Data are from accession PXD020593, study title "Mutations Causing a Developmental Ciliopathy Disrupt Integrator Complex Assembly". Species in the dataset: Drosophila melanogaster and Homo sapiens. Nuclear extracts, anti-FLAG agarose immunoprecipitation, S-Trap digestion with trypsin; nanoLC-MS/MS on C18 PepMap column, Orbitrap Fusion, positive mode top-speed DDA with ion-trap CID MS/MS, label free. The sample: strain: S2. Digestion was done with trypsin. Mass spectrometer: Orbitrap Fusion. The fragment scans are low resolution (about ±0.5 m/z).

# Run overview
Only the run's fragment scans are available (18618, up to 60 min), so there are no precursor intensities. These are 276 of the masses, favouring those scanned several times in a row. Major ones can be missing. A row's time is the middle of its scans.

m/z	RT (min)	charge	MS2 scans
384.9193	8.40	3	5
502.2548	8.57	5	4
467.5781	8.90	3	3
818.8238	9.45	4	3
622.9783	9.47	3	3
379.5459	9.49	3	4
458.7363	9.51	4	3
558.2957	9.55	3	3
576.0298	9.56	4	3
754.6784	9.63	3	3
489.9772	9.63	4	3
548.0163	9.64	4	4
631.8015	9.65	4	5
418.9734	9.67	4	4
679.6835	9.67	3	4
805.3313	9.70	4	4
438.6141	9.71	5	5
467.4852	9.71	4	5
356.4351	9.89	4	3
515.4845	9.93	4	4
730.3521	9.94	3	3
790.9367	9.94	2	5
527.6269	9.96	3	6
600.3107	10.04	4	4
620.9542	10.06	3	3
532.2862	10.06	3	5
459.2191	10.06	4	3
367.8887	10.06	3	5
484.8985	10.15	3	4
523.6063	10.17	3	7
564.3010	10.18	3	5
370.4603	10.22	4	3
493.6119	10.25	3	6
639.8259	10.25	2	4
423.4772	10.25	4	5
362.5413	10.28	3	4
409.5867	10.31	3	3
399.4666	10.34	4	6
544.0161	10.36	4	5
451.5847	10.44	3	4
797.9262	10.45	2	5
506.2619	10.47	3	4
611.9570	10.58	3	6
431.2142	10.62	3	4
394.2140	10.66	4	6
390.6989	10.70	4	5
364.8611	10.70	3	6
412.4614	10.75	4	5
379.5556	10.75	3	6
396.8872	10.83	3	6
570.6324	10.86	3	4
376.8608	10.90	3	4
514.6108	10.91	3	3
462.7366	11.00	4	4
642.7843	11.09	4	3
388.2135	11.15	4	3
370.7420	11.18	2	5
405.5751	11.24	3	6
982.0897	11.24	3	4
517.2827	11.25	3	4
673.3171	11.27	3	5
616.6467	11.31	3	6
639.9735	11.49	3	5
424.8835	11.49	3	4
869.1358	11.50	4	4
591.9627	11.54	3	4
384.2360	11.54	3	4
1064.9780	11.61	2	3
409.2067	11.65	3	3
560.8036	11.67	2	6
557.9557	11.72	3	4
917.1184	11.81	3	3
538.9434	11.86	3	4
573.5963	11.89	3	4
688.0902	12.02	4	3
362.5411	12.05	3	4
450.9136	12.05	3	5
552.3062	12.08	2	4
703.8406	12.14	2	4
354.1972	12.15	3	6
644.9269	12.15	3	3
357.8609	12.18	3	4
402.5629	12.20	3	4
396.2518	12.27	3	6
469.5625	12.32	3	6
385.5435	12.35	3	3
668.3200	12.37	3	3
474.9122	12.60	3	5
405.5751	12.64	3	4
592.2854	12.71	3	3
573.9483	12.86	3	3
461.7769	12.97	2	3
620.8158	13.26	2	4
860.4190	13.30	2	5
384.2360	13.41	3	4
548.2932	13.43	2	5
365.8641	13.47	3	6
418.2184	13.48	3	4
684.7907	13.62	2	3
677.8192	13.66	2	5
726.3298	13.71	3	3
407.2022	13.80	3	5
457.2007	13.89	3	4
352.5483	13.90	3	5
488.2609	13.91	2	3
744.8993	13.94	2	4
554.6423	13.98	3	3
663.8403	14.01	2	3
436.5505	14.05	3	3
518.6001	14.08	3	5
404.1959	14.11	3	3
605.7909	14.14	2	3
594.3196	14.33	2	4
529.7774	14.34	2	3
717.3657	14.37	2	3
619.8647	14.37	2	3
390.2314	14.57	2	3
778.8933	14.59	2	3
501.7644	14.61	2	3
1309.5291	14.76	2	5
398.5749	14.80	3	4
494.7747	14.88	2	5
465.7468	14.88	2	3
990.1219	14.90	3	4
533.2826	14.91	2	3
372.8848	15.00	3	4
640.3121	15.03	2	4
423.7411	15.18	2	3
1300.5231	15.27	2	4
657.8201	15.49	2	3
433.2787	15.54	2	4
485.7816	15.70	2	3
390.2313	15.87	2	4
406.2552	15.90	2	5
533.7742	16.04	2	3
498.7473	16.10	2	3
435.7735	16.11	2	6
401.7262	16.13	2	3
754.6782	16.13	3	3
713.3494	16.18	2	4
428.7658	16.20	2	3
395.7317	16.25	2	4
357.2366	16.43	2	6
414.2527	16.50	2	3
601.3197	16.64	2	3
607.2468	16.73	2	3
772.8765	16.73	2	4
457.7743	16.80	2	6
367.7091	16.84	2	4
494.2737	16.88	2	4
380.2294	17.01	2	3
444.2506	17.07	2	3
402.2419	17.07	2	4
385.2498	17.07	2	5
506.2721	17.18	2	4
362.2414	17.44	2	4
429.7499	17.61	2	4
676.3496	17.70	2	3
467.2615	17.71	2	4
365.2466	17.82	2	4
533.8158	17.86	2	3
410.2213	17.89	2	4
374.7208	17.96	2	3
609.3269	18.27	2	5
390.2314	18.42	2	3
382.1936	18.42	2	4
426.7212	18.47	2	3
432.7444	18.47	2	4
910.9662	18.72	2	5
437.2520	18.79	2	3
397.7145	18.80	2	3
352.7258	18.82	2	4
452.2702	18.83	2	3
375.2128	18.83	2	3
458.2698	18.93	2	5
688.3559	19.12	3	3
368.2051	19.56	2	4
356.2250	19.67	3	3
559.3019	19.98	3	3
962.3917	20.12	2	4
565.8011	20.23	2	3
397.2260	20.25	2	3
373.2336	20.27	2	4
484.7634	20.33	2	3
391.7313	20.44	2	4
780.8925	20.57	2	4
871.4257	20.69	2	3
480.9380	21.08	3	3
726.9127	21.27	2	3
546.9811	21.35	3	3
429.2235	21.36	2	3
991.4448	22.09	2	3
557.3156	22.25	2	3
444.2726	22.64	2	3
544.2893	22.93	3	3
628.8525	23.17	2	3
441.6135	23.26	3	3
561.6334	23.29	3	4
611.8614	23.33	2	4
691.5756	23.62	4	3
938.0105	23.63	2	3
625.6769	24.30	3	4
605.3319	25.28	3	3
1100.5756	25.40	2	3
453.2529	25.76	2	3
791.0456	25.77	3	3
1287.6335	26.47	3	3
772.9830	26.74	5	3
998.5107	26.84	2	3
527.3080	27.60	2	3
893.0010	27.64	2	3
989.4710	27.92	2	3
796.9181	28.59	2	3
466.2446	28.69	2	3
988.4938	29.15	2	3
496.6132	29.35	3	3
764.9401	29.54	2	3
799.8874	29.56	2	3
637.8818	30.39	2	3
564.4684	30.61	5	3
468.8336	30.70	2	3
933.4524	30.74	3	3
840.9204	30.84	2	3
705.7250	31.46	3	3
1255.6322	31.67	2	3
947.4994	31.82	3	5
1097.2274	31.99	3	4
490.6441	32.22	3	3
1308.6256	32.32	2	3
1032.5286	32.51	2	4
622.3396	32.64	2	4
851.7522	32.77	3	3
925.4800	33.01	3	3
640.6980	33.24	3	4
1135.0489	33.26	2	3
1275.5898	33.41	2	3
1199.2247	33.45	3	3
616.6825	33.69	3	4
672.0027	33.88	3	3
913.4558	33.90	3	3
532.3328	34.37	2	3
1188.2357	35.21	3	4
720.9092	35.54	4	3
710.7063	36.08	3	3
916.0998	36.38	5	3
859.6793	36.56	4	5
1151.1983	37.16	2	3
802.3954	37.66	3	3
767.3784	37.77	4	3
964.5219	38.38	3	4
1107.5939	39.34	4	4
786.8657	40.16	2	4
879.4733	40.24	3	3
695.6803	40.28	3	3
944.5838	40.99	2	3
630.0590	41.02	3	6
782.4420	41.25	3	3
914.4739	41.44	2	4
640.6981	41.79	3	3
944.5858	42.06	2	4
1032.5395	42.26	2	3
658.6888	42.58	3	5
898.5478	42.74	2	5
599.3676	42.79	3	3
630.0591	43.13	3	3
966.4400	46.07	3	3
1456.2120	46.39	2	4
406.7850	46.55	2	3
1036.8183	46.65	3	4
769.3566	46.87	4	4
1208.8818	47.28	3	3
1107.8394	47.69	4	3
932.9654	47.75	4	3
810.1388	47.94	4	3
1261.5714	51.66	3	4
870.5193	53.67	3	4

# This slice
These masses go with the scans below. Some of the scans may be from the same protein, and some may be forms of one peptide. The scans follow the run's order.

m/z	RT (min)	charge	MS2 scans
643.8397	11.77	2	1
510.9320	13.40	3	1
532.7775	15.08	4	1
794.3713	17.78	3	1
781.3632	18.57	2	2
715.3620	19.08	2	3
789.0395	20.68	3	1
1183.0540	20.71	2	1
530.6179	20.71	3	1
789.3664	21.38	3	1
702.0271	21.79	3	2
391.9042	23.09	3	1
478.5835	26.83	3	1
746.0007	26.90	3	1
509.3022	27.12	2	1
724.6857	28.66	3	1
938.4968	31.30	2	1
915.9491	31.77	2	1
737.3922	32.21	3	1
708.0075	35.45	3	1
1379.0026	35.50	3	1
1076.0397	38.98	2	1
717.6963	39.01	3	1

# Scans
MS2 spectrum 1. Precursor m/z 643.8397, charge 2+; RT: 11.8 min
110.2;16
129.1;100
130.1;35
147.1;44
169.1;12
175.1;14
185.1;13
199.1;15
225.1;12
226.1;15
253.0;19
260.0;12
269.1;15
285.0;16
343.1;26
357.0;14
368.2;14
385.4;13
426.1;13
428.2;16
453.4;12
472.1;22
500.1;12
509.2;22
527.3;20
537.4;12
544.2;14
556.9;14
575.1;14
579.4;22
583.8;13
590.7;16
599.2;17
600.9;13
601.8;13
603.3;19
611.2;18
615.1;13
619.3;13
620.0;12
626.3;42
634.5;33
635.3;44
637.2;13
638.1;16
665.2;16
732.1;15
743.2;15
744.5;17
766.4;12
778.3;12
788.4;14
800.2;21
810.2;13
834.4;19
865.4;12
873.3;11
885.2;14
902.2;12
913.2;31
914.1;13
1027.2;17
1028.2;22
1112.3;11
Ion assignments: {"y1 +K": 147.1, "y2 +L": 260.0, "y5 +GIN": 544.2, "y10++": 579.4, "b3 +ERA": 357.0, "b5 +EE": 615.1, "b6 +Q": 743.2, "b7 +G": 800.2, "b8 +I": 913.2, "b9 +N": 1027.2, "y1-H2O": 129.1, "b2-NH3": 269.1, "prec-H2O++": 634.5, "b8 M+1": 914.1}
Peptide call: ERAEEQGINLK
Confidence in the match: confident, 98%

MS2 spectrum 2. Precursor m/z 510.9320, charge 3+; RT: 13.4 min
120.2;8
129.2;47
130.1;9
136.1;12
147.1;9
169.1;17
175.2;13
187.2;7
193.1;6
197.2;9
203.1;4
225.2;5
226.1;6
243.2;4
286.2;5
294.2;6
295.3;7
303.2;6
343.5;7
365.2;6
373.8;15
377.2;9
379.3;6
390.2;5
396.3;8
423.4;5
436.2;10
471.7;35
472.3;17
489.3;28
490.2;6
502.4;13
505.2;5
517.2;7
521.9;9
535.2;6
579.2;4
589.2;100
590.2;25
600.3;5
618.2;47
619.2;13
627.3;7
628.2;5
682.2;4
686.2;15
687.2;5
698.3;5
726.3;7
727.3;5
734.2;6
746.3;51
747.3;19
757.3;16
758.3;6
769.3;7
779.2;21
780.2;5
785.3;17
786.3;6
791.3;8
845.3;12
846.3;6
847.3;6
Ion assignments: {"y1 +R": 175.2, "y2 +Q": 303.2, "y3 +W": 489.3, "y4 +E": 618.2, "y5 +K": 746.3, "y5++": 373.8, "y6 +V": 845.3, "y6++": 423.4, "y7++ +P": 471.7, "b3 +GYR": 377.2, "b5 +PD": 589.2, "b6 +P": 686.2, "b7 +V": 785.3, "b9++ +KE": 521.9, "y4-H2O": 600.3, "a2": 193.1, "imm(Y)": 136.1, "y3 M+1": 490.2, "b5 M+1": 590.2, "y4 M+1": 619.2, "b6 M+1": 687.2, "y5 M+1": 747.3, "b7 M+1": 786.3, "y6 M+1": 846.3}
Peptide call: GYRPDPVKEWQR
Confidence in the match: confident, 99%

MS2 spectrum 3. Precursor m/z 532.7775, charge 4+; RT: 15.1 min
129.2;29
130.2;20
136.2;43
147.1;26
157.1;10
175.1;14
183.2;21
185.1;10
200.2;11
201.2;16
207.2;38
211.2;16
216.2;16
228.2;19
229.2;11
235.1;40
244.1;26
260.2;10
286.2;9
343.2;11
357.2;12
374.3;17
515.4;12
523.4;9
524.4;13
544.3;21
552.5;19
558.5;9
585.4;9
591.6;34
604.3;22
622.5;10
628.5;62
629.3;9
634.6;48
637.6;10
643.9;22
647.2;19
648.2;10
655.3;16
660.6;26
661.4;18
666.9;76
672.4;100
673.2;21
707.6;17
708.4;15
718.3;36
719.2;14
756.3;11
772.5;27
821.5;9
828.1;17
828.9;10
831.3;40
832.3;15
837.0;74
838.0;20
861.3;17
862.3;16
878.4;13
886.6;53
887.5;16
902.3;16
Compared with scan 1, the neutral mass is about 841.42 Da heavier. Recurring here: scan 1's y1, y2 and y5.
Ion assignments: {"y1 +K": 147.1, "y2 +L": 260.2, "y3 +N": 374.3, "y5 +GI": 544.3, "y6 +Q": 672.4, "y11++": 643.9, "y13++ +EK": 772.5, "y14++ +E": 837.0, "y15++ +V": 886.6, "y15+++": 591.6, "y16+++ +E": 634.6, "b2 +LN": 228.2, "b3 +E": 357.2, "b14++": 821.5, "a2": 200.2}
Peptide call: LNEVEEKERAEEQGINLK
Confidence in the match: confident, 99%

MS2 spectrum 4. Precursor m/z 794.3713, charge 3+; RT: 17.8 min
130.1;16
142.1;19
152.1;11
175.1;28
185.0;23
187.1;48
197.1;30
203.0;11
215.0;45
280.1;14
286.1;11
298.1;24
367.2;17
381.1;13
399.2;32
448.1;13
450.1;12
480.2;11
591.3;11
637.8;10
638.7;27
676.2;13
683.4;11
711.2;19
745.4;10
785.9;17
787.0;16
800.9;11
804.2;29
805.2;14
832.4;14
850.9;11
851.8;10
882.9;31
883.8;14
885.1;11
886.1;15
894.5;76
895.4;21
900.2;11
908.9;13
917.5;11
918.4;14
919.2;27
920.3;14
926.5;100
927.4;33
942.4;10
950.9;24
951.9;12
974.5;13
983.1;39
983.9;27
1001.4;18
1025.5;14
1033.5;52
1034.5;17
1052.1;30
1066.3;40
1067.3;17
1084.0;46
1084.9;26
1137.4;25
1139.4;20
Ion assignments: {"y1 +R": 175.1, "y3 +C[Carbamidomethyl]L": 448.1, "y5 +NN": 676.2, "y6 +Q": 804.2, "y7 +D": 919.2, "y8 +F": 1066.3, "y9 +A": 1137.4, "y10++ +H": 637.8, "y11++ +M[Oxidation]": 711.2, "y14++ +TNQ": 882.9, "y15++ +S": 926.5, "y16++ +L": 983.1, "y17++ +T": 1033.5, "y18++ +T": 1084.0, "b2 +LT": 215.0, "b2-H2O": 197.1, "b3-H2O": 298.1, "b4-H2O": 399.2, "b9-H2O": 942.4, "a2": 187.1, "y13++ or b8": 832.4, "y6 M+1": 805.2, "y7 M+1": 920.3, "y8 M+1": 1067.3}
Peptide call: LTTTLSTNQM[Oxidation]HAFDQNNC[Carbamidomethyl]LR
Confidence in the match: confident, 99%

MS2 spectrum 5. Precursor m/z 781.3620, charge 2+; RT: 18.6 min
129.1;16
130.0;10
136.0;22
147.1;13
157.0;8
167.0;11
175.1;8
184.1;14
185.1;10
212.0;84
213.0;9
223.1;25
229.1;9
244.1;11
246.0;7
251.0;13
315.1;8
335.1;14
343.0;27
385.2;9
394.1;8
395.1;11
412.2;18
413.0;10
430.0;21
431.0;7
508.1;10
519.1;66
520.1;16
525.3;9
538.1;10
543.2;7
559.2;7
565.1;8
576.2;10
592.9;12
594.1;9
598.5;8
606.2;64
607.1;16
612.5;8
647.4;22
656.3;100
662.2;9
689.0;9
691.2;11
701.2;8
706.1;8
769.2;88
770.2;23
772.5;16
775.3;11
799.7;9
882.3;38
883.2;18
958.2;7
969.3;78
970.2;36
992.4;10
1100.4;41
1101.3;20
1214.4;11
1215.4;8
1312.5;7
Ion assignments: {"y1 +K": 147.1, "y3 +ST": 335.1, "y5 +PS": 519.1, "y6 +S": 606.2, "y7 +Y": 769.2, "y7++": 385.2, "y8 +I": 882.3, "y9 +S": 969.3, "y10 +M": 1100.4, "y11 +N": 1214.4, "y12++ +P": 656.3, "b2 +YS": 251.0, "y12-H2O++": 647.4, "b5-NH3": 576.2, "b6-H2O": 662.2, "b7-H2O": 775.3, "a2": 223.1, "a5": 565.1, "prec-H2O++": 772.5, "y5 M+1": 520.1, "y6 M+1": 607.1, "y7 M+1": 770.2, "y8 M+1": 883.2, "y9 M+1": 970.2, "y10 M+1": 1101.3, "y11 M+1": 1215.4}
Peptide call: YSPNMSIYSPSSTK
Confidence in the match: confident, 99%

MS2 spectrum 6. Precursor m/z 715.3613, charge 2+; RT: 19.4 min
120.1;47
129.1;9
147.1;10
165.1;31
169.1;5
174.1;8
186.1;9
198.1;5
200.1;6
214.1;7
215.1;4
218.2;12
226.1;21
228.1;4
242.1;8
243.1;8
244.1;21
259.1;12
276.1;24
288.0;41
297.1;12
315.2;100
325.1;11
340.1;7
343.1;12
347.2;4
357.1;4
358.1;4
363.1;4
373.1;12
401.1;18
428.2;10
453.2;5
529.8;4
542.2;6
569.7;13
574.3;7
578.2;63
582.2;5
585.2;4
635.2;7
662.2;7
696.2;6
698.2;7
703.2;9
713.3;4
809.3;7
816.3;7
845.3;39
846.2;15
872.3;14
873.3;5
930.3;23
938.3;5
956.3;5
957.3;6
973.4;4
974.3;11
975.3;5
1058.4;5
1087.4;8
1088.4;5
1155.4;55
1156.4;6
Ion assignments: {"y1 +K": 147.1, "y2 +E": 276.1, "y8": 845.3, "y9 +E": 974.3, "b2 +EN": 244.1, "b3 +V": 343.1, "b5 +LE": 585.2, "y1-H2O": 129.1, "y2-NH3": 259.1, "b2-H2O": 226.1, "b3-H2O": 325.1, "a3": 315.2, "a4": 428.2, "y8 M+1": 846.2, "y9 M+1": 975.3}
Peptide call: ENVLEPLSNGTEK
Confidence in the match: confident, 99%

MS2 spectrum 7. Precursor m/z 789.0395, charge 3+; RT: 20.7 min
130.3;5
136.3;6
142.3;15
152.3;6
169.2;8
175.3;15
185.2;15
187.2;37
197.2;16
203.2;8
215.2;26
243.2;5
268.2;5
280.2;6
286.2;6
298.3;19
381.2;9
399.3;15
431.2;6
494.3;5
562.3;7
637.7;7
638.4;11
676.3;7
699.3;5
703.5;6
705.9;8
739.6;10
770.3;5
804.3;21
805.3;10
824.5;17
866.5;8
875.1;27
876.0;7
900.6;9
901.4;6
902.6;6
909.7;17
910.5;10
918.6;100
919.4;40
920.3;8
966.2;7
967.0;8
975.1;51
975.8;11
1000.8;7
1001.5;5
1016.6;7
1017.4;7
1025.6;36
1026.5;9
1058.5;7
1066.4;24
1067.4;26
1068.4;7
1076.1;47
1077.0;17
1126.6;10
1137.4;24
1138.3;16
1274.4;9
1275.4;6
Against scan 4, this peptide measures about 16.00 Da lighter. Shared peaks include that scan's b2, y1, y5, y6, y8, y9 and y10++. Shifted by that mass, divided by the ion's charge: scan 4's y11++ to 703.5, y14++ to 875.1, y15++ to 918.6, y16++ to 975.1, y17++ to 1025.6.
Ion assignments: {"y1 +R": 175.3, "y4 +NC[Carbamidomethyl]L": 562.3, "y5 +N": 676.3, "y6 +Q": 804.3, "y8 +FD": 1066.4, "y9 +A": 1137.4, "y10 +H": 1274.4, "y10++": 637.7, "y11++ +M": 703.5, "y13++ +NQ": 824.5, "y14++ +T": 875.1, "y15++ +S": 918.6, "y16++ +L": 975.1, "y17++ +T": 1025.6, "y18++ +T": 1076.1, "y19++ +T": 1126.6, "b2 +LT": 215.2, "b16++": 902.6, "y3-NH3": 431.2, "y17-H2O++": 1016.6, "b2-H2O": 197.2, "b3-H2O": 298.3, "b4-H2O": 399.3, "a2": 187.2, "y18-NH3++ or y18-H2O++": 1067.4, "y6 M+1": 805.3, "y9 M+1": 1138.3, "y10 M+1": 1275.4}
Peptide call: LTTTLSTNQMHAFDQNNC[Carbamidomethyl]LR
Confidence in the match: confident, 99%

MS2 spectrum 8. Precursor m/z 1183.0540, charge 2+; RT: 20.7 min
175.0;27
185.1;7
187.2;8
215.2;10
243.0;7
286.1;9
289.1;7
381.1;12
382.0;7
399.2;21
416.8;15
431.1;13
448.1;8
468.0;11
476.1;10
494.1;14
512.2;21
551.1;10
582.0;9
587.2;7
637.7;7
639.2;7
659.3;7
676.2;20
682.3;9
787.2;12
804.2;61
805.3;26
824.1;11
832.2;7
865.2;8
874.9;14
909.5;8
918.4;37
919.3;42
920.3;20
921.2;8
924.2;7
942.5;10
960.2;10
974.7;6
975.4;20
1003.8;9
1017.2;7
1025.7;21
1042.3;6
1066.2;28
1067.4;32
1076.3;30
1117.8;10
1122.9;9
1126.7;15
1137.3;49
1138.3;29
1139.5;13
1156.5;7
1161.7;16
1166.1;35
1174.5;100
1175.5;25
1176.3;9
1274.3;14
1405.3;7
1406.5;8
Same neutral mass as scan 7, in a different charge state and at about the same time. Recurring here: that scan's y8, y9, y10, y10++, y14++, y15++, y16++ and y18++.
Ion assignments: {"y1 +R": 175.0, "y3 +C[Carbamidomethyl]L": 448.1, "y5 +NN": 676.2, "y6 +Q": 804.2, "y7 +D": 919.3, "y8 +F": 1066.2, "y9 +A": 1137.3, "y10 +H": 1274.3, "y10++": 637.7, "y11 +M": 1405.3, "y14++ +TNQ": 874.9, "y15++ +S": 918.4, "y16++ +L": 974.7, "y18++ +TT": 1076.3, "b2 +LT": 215.2, "b8": 832.2, "b9 +Q": 960.2, "y3-NH3": 431.1, "y5-NH3": 659.3, "y6-NH3": 787.2, "b4-H2O": 399.2, "b5-H2O": 512.2, "a2": 187.2, "y6 M+1": 805.3, "y7 M+1": 920.3, "y9 M+1": 1138.3}
Peptide call: LTTTLSTNQMHAFDQNNC[Carbamidomethyl]LR
Confidence in the match: confident, 99%

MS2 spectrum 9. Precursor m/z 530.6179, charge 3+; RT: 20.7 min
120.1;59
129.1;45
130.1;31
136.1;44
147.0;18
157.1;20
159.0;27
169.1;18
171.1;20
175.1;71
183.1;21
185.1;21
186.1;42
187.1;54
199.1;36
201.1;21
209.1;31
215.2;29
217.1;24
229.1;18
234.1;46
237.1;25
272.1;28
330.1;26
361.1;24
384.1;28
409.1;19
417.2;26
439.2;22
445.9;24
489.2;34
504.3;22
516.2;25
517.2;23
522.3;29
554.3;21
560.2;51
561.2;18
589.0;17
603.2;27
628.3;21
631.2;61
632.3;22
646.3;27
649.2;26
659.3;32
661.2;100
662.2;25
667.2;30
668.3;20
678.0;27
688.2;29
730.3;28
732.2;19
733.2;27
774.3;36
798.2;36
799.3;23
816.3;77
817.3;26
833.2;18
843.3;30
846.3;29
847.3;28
Ion assignments: {"y1 +R": 175.1, "y3 +AD": 361.1, "y4 +Q": 489.2, "y5 +A": 560.2, "y6 +T": 661.2, "y7 +L": 774.3, "b5": 631.2, "b6 +G": 688.2, "b7 +Q": 816.3, "b7++": 409.1, "a1": 129.1, "a5": 603.2, "imm(F)": 120.1, "y5 M+1": 561.2, "b5 M+1": 632.3, "y6 M+1": 662.2, "b7 M+1": 817.3}
Peptide call: RDFLVGQLTAQADR
Confidence in the match: confident, 99%

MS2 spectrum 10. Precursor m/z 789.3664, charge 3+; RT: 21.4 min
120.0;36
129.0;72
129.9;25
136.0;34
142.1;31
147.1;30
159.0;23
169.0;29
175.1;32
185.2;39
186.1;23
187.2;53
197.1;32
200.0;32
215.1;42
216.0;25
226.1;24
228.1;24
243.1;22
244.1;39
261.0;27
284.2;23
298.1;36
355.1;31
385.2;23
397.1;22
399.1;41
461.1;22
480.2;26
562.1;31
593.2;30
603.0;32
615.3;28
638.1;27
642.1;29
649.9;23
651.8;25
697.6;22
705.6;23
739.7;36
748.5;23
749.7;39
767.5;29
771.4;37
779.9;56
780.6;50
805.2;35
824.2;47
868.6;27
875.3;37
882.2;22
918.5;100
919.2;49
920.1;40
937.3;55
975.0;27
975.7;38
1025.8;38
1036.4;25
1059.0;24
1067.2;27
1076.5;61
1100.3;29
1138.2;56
Against scan 7, this peptide measures about 0.98 Da heavier. Recurring here: that scan's b2, y1, y4, y10++, y14++, y15++, y17++ and y18++.
Ion assignments: {"y1 +R": 175.1, "y4 +NC[Carbamidomethyl]L": 562.1, "y6 +QN[Deamidated]": 805.2, "y8 +FD": 1067.2, "y9 +A": 1138.2, "y10++ +H": 638.1, "y14++": 875.3, "y15++ +S": 918.5, "y16++ +L": 975.7, "y17++ +T": 1025.8, "y18++ +T": 1076.5, "b2 +LT": 215.1, "b11++": 615.3, "a2": 187.2, "imm(F)": 120.0}
Peptide call: LTTTLSTNQMHAFDQN[Deamidated]NC[Carbamidomethyl]LR
Confidence in the match: likely, 70%
Runners-up: LTTTLSTNQMHAFDQ[Deamidated]NNC[Carbamidomethyl]LR [unlikely, 20%]; LTTTLSTNQMHAFDQNN[Deamidated]C[Carbamidomethyl]LR [unlikely, 5%]
These differ only in where the modification sits.

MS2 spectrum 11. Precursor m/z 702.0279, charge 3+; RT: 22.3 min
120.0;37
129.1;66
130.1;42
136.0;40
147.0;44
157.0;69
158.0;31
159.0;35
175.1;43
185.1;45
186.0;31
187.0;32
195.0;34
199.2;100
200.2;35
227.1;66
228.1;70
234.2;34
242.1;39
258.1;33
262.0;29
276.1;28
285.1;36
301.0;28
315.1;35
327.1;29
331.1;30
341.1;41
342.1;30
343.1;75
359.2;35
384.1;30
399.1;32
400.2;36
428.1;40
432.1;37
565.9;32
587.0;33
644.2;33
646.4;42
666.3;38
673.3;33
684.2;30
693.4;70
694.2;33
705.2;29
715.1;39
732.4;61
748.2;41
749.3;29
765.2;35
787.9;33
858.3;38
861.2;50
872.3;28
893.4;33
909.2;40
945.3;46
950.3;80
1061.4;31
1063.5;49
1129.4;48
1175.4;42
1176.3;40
Ion assignments: {"y1 +K": 147.0, "y2 +S": 234.2, "y3 +P": 331.1, "y4 +T": 432.1, "y6 +PD": 644.2, "y13++": 732.4, "b2 +AL": 185.1, "b4 +QS": 400.2, "y1-H2O": 129.1, "a3": 285.1, "imm(Y)": 136.0}
Peptide call: ALQSLQAYTLAHYPDTPSK
Confidence in the match: probable, 90%

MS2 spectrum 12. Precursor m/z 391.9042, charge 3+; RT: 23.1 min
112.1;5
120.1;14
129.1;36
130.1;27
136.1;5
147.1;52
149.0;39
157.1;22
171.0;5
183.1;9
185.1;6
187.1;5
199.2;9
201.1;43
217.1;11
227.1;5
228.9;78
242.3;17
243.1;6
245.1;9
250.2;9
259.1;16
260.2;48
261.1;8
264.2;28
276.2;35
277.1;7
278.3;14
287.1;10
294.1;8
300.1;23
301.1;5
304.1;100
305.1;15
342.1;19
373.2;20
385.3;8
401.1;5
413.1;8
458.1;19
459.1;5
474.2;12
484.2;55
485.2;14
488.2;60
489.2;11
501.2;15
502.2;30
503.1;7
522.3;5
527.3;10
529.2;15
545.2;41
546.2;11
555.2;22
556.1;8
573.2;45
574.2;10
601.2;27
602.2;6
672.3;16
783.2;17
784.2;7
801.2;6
Ion assignments: {"y1 +K": 147.1, "y2 +L": 260.2, "y3 +I": 373.2, "y3++": 187.1, "y4 +D": 488.2, "y5 +I": 601.2, "y6 +A": 672.3, "b2 +RF": 304.1, "b3++ +P": 201.1, "b4 +T": 502.2, "b5 +A": 573.2, "b7 +ID": 801.2, "b8++ +I": 458.1, "b4-H2O": 484.2, "b5-H2O": 555.2, "b5-H2O++": 278.3, "a2": 276.2, "a4": 474.2, "a1 or y1-H2O": 129.1, "b5++ or b2-NH3": 287.1, "imm(F)": 120.1, "y4 M+1": 489.2, "b4 M+1": 503.1, "b5-H2O M+1": 556.1, "b5 M+1": 574.2, "y5 M+1": 602.2}
Peptide call: RFPTAIDILK
Confidence in the match: confident, 99%

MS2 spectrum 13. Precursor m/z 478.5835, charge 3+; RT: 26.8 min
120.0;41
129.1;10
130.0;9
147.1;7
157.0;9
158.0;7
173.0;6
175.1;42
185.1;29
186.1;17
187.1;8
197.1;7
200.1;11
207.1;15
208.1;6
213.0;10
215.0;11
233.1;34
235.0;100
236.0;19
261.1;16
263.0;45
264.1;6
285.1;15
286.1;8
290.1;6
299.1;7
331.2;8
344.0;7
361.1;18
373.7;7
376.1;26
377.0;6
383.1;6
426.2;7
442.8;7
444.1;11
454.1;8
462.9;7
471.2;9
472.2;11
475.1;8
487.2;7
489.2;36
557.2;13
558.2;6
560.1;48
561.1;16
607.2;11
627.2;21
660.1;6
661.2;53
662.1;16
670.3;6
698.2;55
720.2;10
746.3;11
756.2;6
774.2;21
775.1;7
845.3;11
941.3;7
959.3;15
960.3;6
Against scan 9, the neutral mass is about 156.10 Da lighter. Recurring here: that scan's y1, y3, y4, y5, y6 and y7. Shifted by that mass: scan 9's b5 to 475.1 (b4 here).
Ion assignments: {"y1 +R": 175.1, "y2 +D": 290.1, "y3 +A": 361.1, "y4 +Q": 489.2, "y5 +A": 560.1, "y6 +T": 661.2, "y7 +L": 774.2, "y9 +GQ": 959.3, "b2 +DF": 263.0, "b3 +L": 376.1, "b4 +V": 475.1, "y1-H2O": 157.0, "y3-NH3": 344.0, "y4-NH3": 472.2, "y8-H2O++": 442.8, "a2": 235.0, "y6++ or b6++": 331.2, "y4-H2O or y9-H2O++": 471.2, "imm(F)": 120.0, "b3 M+1": 377.0, "y5 M+1": 561.1, "y6 M+1": 662.1, "y7 M+1": 775.1, "y9 M+1": 960.3}
Peptide call: DFLVGQLTAQADR
Confidence in the match: confident, 99%

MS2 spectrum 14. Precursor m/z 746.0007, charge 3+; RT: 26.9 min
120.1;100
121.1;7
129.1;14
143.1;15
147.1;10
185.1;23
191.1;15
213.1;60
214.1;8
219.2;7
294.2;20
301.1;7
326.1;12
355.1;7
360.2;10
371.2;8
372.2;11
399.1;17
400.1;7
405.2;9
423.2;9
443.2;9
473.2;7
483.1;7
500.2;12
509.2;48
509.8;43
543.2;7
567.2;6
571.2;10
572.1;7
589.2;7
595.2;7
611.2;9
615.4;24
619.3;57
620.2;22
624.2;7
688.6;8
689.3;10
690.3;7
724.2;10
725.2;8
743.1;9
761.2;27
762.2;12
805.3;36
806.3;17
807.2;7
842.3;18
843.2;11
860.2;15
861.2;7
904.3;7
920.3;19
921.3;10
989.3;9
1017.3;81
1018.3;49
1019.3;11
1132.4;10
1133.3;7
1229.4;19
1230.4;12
Ion assignments: {"y1 +K": 147.1, "y2 +F": 294.2, "y3 +E": 423.2, "y5 +PV": 619.3, "y7 +GE": 805.3, "y8 +D": 920.3, "y9 +P": 1017.3, "y9++": 509.2, "y10 +D": 1132.4, "y11 +P": 1229.4, "y11++": 615.4, "y12++ +F": 689.3, "b2 +SM": 219.2, "b8": 589.2, "b10 +GD": 761.2, "b11 +V": 860.2, "y3-H2O": 405.2, "b8-H2O": 571.2, "b10-H2O": 743.1, "b11-H2O": 842.3, "b12-H2O": 989.3, "b7-H2O or y9-H2O++": 500.2, "imm(F)": 120.1, "y5 M+1": 620.2, "b10 M+1": 762.2, "y7 M+1": 806.3, "b11-H2O M+1": 843.2, "b11 M+1": 861.2, "y8 M+1": 921.3, "y9 M+1": 1018.3, "y10 M+1": 1133.3, "y11 M+1": 1230.4}
Peptide call: SMGGGAGAGDVFPDPDGEPVEFK
Confidence in the match: confident, 99%

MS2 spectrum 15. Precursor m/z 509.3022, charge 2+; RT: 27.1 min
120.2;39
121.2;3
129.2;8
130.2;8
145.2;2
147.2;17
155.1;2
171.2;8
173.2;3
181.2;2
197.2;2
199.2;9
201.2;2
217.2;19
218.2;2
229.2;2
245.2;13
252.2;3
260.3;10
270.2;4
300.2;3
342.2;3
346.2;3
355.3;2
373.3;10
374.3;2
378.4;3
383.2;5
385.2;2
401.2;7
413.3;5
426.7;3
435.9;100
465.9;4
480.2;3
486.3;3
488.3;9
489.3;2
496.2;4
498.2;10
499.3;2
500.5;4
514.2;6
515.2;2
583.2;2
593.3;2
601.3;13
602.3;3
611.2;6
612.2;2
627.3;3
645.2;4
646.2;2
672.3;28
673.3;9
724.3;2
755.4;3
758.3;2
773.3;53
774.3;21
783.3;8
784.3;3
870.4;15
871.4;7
Against scan 12, the neutral mass is about 156.10 Da lighter. Recurring here: scan 12's y1, y2, y3, y4, y5 and y6. Shifted by that mass: that scan's b4 to 346.2 (b3 here), b7 to 645.2 (b6 here).
Ion assignments: {"y1 +K": 147.2, "y2 +L": 260.3, "y3 +I": 373.3, "y4 +D": 488.3, "y5 +I": 601.3, "y6 +A": 672.3, "y7 +T": 773.3, "y8 +P": 870.4, "y8++": 435.9, "b2 +FP": 245.2, "b3 +T": 346.2, "b6 +AID": 645.2, "y3-H2O": 355.3, "y7-H2O": 755.4, "b6-H2O": 627.3, "a2": 217.2, "y3 M+1": 374.3, "y4 M+1": 489.3, "y5 M+1": 602.3, "b6 M+1": 646.2, "y6 M+1": 673.3, "y7 M+1": 774.3}
Peptide call: FPTAIDILK
Confidence in the match: confident, 99%

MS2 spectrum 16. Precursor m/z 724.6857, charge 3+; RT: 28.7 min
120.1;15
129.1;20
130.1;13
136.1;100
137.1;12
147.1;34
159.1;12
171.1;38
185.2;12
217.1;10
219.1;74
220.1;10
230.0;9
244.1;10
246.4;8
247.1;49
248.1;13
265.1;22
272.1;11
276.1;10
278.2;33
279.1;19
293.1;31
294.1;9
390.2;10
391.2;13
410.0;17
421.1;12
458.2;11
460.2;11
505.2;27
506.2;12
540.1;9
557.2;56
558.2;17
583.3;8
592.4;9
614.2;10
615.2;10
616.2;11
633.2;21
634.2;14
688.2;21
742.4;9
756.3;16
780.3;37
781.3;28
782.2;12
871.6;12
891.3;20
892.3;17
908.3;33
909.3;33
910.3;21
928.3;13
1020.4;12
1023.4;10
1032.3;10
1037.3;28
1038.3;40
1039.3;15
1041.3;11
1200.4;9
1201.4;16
Ion assignments: {"y2 +PR": 272.1, "y4 +GM": 460.2, "y5 +P": 557.2, "y6 +M": 688.2, "y9 +DND": 1032.3, "b6": 756.3, "b8 +AT": 928.3, "a2": 217.1, "imm(F)": 120.1, "y5 M+1": 558.2}
Peptide call: MLQFHVATLVDNDMPGMPR
Confidence in the match: probable, 90%

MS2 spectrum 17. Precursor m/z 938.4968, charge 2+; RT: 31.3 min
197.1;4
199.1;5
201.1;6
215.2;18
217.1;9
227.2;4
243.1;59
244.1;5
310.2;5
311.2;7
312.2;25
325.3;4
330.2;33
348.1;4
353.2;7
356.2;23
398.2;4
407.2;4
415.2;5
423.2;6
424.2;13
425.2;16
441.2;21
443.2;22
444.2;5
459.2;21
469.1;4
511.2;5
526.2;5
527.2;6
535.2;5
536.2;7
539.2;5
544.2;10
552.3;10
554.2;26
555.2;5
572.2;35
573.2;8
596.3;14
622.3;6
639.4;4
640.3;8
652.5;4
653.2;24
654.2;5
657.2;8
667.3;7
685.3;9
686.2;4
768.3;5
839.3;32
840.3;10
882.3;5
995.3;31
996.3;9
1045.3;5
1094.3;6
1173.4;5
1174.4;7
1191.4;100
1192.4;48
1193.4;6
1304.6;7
Ion assignments: {"y2 +YK": 310.2, "y3 +N": 424.2, "y4 +Q": 552.3, "y5 +T": 653.2, "y6 +W": 839.3, "y8 +GV": 995.3, "y9 +V": 1094.3, "y10 +P": 1191.4, "y10++": 596.3, "y11 +L": 1304.6, "b2 +LE": 243.1, "b3 +I": 356.2, "b4 +S": 443.2, "b5 +E": 572.2, "b6 +L": 685.3, "y3-NH3": 407.2, "y4-NH3": 535.2, "y10-H2O": 1173.4, "y10-NH3": 1174.4, "b4-H2O": 425.2, "b5-H2O": 554.2, "b6-H2O": 667.3, "a2": 215.2, "a4": 415.2, "a5": 544.2, "a6": 657.2, "b4 M+1": 444.2, "b5-H2O M+1": 555.2, "b5 M+1": 573.2, "y5 M+1": 654.2, "b6 M+1": 686.2, "y6 M+1": 840.3, "y8 M+1": 996.3, "y10 M+1": 1192.4}
Peptide call: LEISELPVGVWTQNYK
Confidence in the match: confident, 99%

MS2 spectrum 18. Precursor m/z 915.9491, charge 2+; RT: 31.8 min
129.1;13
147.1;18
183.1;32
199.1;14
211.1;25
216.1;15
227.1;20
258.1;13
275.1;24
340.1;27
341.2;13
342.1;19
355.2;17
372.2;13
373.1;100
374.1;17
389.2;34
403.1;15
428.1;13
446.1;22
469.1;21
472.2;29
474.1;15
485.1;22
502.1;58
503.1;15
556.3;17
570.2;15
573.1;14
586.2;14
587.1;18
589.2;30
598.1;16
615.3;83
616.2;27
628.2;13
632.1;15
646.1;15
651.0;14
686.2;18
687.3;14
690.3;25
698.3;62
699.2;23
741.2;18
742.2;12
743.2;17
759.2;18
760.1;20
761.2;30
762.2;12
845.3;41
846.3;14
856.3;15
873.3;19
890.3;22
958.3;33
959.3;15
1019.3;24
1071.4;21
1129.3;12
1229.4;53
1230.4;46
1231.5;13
Ion assignments: {"y1 +K": 147.1, "y3 +PE": 373.1, "y4 +V": 472.2, "y6 +PE": 698.3, "y7 +F": 845.3, "y8 +I": 958.3, "y9 +I": 1071.4, "b2 +NT": 216.1, "b4 +DD": 446.1, "b5 +W": 632.1, "b6 +Q": 760.1, "b7 +I": 873.3, "y1-H2O": 129.1, "b4-H2O": 428.1, "b6-NH3": 743.2, "b7-NH3": 856.3, "y3 M+1": 374.1, "y6 M+1": 699.2, "y7 M+1": 846.3, "y8 M+1": 959.3}
Peptide call: NTDDWQIIFPEVPEK
Confidence in the match: confident, 99%

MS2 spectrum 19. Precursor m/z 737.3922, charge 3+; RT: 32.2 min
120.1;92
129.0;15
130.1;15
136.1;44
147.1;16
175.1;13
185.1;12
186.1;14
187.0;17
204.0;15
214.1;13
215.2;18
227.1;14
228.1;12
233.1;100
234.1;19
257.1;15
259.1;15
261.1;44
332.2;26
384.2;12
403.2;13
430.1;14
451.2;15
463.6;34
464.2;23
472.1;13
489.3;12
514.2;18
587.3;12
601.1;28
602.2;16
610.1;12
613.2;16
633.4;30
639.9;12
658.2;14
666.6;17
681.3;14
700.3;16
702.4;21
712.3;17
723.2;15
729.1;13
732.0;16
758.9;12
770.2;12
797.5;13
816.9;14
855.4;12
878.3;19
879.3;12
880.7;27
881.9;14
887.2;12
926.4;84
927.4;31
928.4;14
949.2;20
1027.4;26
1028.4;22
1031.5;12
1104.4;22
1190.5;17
Ion assignments: {"y1 +K": 147.1, "y2 +G": 204.0, "y4 +FL": 464.2, "y5 +H": 601.1, "y6 +V": 700.3, "y8 +PE": 926.4, "y8++": 463.6, "y9 +T": 1027.4, "y9++": 514.2, "y10 +Y": 1190.5, "b2 +LF": 261.1, "b3 +A": 332.2, "b4 +A": 403.2, "y1-H2O": 129.0, "y2-H2O": 186.1, "y2-NH3": 187.0, "b9-H2O": 855.4, "a2": 233.1, "imm(F)": 120.1, "imm(Y)": 136.1, "y8 M+1": 927.4}
Peptide call: LFAANVGISFYTPEVHFLGK
Confidence in the match: confident, 99%

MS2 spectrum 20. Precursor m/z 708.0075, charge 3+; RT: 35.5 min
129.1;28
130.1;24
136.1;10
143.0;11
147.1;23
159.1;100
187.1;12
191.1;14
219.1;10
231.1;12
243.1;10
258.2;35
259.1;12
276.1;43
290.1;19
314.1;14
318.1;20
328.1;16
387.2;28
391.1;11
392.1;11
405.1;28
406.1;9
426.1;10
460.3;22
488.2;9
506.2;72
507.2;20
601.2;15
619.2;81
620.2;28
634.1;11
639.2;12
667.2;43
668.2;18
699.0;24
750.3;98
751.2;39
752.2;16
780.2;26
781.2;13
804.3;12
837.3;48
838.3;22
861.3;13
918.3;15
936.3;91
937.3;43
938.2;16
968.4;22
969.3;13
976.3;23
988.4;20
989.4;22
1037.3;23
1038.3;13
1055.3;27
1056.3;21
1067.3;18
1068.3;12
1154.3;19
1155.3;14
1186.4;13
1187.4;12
Ion assignments: {"y1 +K": 147.1, "y3 +EE": 405.1, "y4 +T": 506.2, "y5 +L": 619.2, "y6 +M": 750.3, "y7 +W": 936.3, "y8 +M": 1067.3, "y9 +S": 1154.3, "b3 +KFD": 391.1, "b5 +YL": 667.2, "b6 +L": 780.2, "b7 +G": 837.3, "b8 +M": 968.4, "b9 +S": 1055.3, "b10 +M": 1186.4, "y3-H2O": 387.2, "y4-H2O": 488.2, "y5-H2O": 601.2, "y7-H2O": 918.3, "b2-H2O or y2-H2O": 258.2, "y2 or b2": 276.1, "b16++ or y16-H2O++": 988.4, "imm(Y)": 136.1, "imm(W)": 159.1, "y3 M+1": 406.1, "y4 M+1": 507.2, "y5 M+1": 620.2, "b5 M+1": 668.2, "y6 M+1": 751.2, "b6 M+1": 781.2, "b7 M+1": 838.3, "y7 M+1": 937.3, "b8 M+1": 969.3, "b9 M+1": 1056.3, "y8 M+1": 1068.3, "y9 M+1": 1155.3, "b10 M+1": 1187.4}
Peptide call: KFDYLLGMSMWMLTEEK
Confidence in the match: confident, 99%

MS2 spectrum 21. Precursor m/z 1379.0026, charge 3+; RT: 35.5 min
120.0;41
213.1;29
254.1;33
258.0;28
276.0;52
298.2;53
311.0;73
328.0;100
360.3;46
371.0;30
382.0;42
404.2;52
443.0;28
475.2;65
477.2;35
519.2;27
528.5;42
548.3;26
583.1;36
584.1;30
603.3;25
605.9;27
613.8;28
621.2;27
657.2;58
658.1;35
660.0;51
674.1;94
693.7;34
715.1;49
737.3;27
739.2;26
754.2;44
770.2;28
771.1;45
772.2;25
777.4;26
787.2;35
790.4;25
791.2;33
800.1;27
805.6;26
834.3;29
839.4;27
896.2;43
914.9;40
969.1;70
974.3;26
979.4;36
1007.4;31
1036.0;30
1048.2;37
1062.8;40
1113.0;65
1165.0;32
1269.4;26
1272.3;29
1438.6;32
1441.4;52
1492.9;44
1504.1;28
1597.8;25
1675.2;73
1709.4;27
Ion assignments: {"y5": 477.2, "y6 +A": 548.3, "y9 +FHF": 979.4, "y15++": 834.3, "y18++ +PAT": 969.1, "y31++": 1597.8, "b2 +FQ": 276.0, "b3 +Q": 404.2, "b4 +A": 475.2, "b5 +Q": 603.3, "b6 +A": 674.1, "b20++": 1007.4, "b21++ +G": 1036.0, "b2-H2O": 258.0, "b7-H2O or y14++": 770.2, "imm(F)": 120.0}
Peptide call: FQQAQANPGEMVGALAAQSLGEPATQMTLNTFHFAGVSSK
Confidence in the match: probable, 90%

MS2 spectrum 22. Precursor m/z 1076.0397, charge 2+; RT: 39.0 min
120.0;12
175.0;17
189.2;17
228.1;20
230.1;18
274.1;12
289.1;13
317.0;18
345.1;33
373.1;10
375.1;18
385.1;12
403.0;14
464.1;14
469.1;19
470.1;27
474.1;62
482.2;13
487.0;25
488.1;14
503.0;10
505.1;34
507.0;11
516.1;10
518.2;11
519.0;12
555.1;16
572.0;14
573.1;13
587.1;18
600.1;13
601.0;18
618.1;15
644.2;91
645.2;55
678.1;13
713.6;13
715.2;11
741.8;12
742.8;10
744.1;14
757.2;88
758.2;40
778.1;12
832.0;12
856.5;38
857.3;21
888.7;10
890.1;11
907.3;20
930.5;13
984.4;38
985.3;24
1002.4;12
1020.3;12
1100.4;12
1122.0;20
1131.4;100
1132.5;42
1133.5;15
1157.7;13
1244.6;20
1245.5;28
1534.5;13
Ion assignments: {"y1 +R": 175.0, "y2 +V": 274.1, "y3 +A": 345.1, "y4 +E": 474.1, "y5 +I": 587.1, "y6 +G": 644.2, "y7 +L": 757.2, "y8 +V": 856.5, "y9 +Q": 984.4, "y10 +F": 1131.4, "y11 +I": 1244.6, "b5": 505.1, "b6 +I": 618.1, "b7 +C[Carbamidomethyl]": 778.1, "b8 +E": 907.3, "b9 +I": 1020.3, "b4-NH3": 373.1, "b5-H2O": 487.0, "b6-H2O": 600.1, "b6-NH3": 601.0, "b8-NH3": 890.1, "imm(F)": 120.0, "y7 M+1": 758.2, "y9 M+1": 985.3, "y10 M+1": 1132.5}
Peptide call: TSSNDIC[Carbamidomethyl]EIFQVLGIEAVR
Confidence in the match: confident, 99%

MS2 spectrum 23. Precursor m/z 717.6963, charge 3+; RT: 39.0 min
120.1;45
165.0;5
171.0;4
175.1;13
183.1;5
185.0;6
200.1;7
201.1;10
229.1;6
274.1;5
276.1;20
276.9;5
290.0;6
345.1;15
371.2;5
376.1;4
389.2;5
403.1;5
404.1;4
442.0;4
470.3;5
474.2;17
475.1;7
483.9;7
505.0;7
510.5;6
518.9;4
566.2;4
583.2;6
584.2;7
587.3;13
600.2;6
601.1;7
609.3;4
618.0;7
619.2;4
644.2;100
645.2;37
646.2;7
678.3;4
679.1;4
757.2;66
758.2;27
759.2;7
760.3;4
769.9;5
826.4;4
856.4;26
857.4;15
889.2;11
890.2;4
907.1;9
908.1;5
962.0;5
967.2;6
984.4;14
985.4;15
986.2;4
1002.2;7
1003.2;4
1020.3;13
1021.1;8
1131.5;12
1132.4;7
The same neutral mass as scan 22, at another charge and at about the same time. The peaks in common include scan 22's y3, y4, y5, y6, y7, y8, y9 and y10.
Ion assignments: {"y1 +R": 175.1, "y2 +V": 274.1, "y3 +A": 345.1, "y4 +E": 474.2, "y5 +I": 587.3, "y6 +G": 644.2, "y7 +L": 757.2, "y8 +V": 856.4, "y9 +Q": 984.4, "y10 +F": 1131.5, "y10++": 566.2, "b3 +TSS": 276.1, "b5 +ND": 505.0, "b6 +I": 618.0, "b8 +C[Carbamidomethyl]E": 907.1, "b9 +I": 1020.3, "b9++": 510.5, "b10++ +F": 584.2, "b6-H2O": 600.2, "b6-NH3": 601.1, "b8-H2O": 889.2, "b9-H2O": 1002.2, "imm(F)": 120.1, "y4 M+1": 475.1, "y6 M+1": 645.2, "y7 M+1": 758.2, "y8 M+1": 857.4, "b8 M+1": 908.1, "b9-H2O M+1": 1003.2, "b9 M+1": 1021.1, "y10 M+1": 1132.4}
Peptide call: TSSNDIC[Carbamidomethyl]EIFQVLGIEAVR
Confidence in the match: confident, 99%

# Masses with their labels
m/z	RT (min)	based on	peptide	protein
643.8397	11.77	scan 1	ERAEEQGINLK	Top2
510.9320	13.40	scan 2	GYRPDPVKEWQR	Top2
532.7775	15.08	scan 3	LNEVEEKERAEEQGINLK	Top2
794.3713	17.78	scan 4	LTTTLSTNQM[Oxidation]HAFDQNNC[Carbamidomethyl]LR	Top2
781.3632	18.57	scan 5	YSPNMSIYSPSSTK	Polr2A
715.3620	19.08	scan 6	ENVLEPLSNGTEK	Top2
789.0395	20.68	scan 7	LTTTLSTNQMHAFDQNNC[Carbamidomethyl]LR	Top2
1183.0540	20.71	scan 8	LTTTLSTNQMHAFDQNNC[Carbamidomethyl]LR	Top2
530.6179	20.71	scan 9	RDFLVGQLTAQADR	Top2
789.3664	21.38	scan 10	LTTTLSTNQMHAFDQN[Deamidated]NC[Carbamidomethyl]LR (site uncertain)	Top2
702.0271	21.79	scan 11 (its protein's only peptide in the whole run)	ALQSLQAYTLAHYPDTPSK	Hr39 (rests on one peptide)
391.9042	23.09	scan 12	RFPTAIDILK	Top2
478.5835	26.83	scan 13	DFLVGQLTAQADR	Top2
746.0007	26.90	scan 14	SMGGGAGAGDVFPDPDGEPVEFK	Top2
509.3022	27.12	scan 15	FPTAIDILK	Top2
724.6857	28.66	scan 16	MLQFHVATLVDNDMPGMPR	Polr2A
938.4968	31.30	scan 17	LEISELPVGVWTQNYK	Top2
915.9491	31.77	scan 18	NTDDWQIIFPEVPEK	PNKP
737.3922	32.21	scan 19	LFAANVGISFYTPEVHFLGK	PNKP
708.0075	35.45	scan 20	KFDYLLGMSMWMLTEEK	Top2
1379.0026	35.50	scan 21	FQQAQANPGEMVGALAAQSLGEPATQMTLNTFHFAGVSSK	Polr2A
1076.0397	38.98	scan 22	TSSNDIC[Carbamidomethyl]EIFQVLGIEAVR	Polr2A
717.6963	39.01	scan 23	TSSNDIC[Carbamidomethyl]EIFQVLGIEAVR	Polr2A

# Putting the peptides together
- Scans 1, 2, 3, 4, 6, 7, 8, 9, 10, 12, 13, 14, 15, 17 and 20: 12 peptides of DNA topoisomerase 2 (Top2, P15348). These scans cover residues 901-929, 973-1002, 1016-1029, 1063-1074, 1122-1138, 1176-1193 and 1213-1235 of its 1447 residues.
- Scans 5, 16, 21, 22 and 23: 4 peptides of DNA-directed RNA polymerase II subunit RPB1 (Polr2A, P04052). These scans cover residues 301-319, 1068-1107, 1349-1367 and 1825-1838 of its 1887 residues.
- Scans 18 and 19: 2 peptides of RE13646p (PNKP, Q8MZ20). These scans cover residues 187-201 and 312-331 of its 523 residues.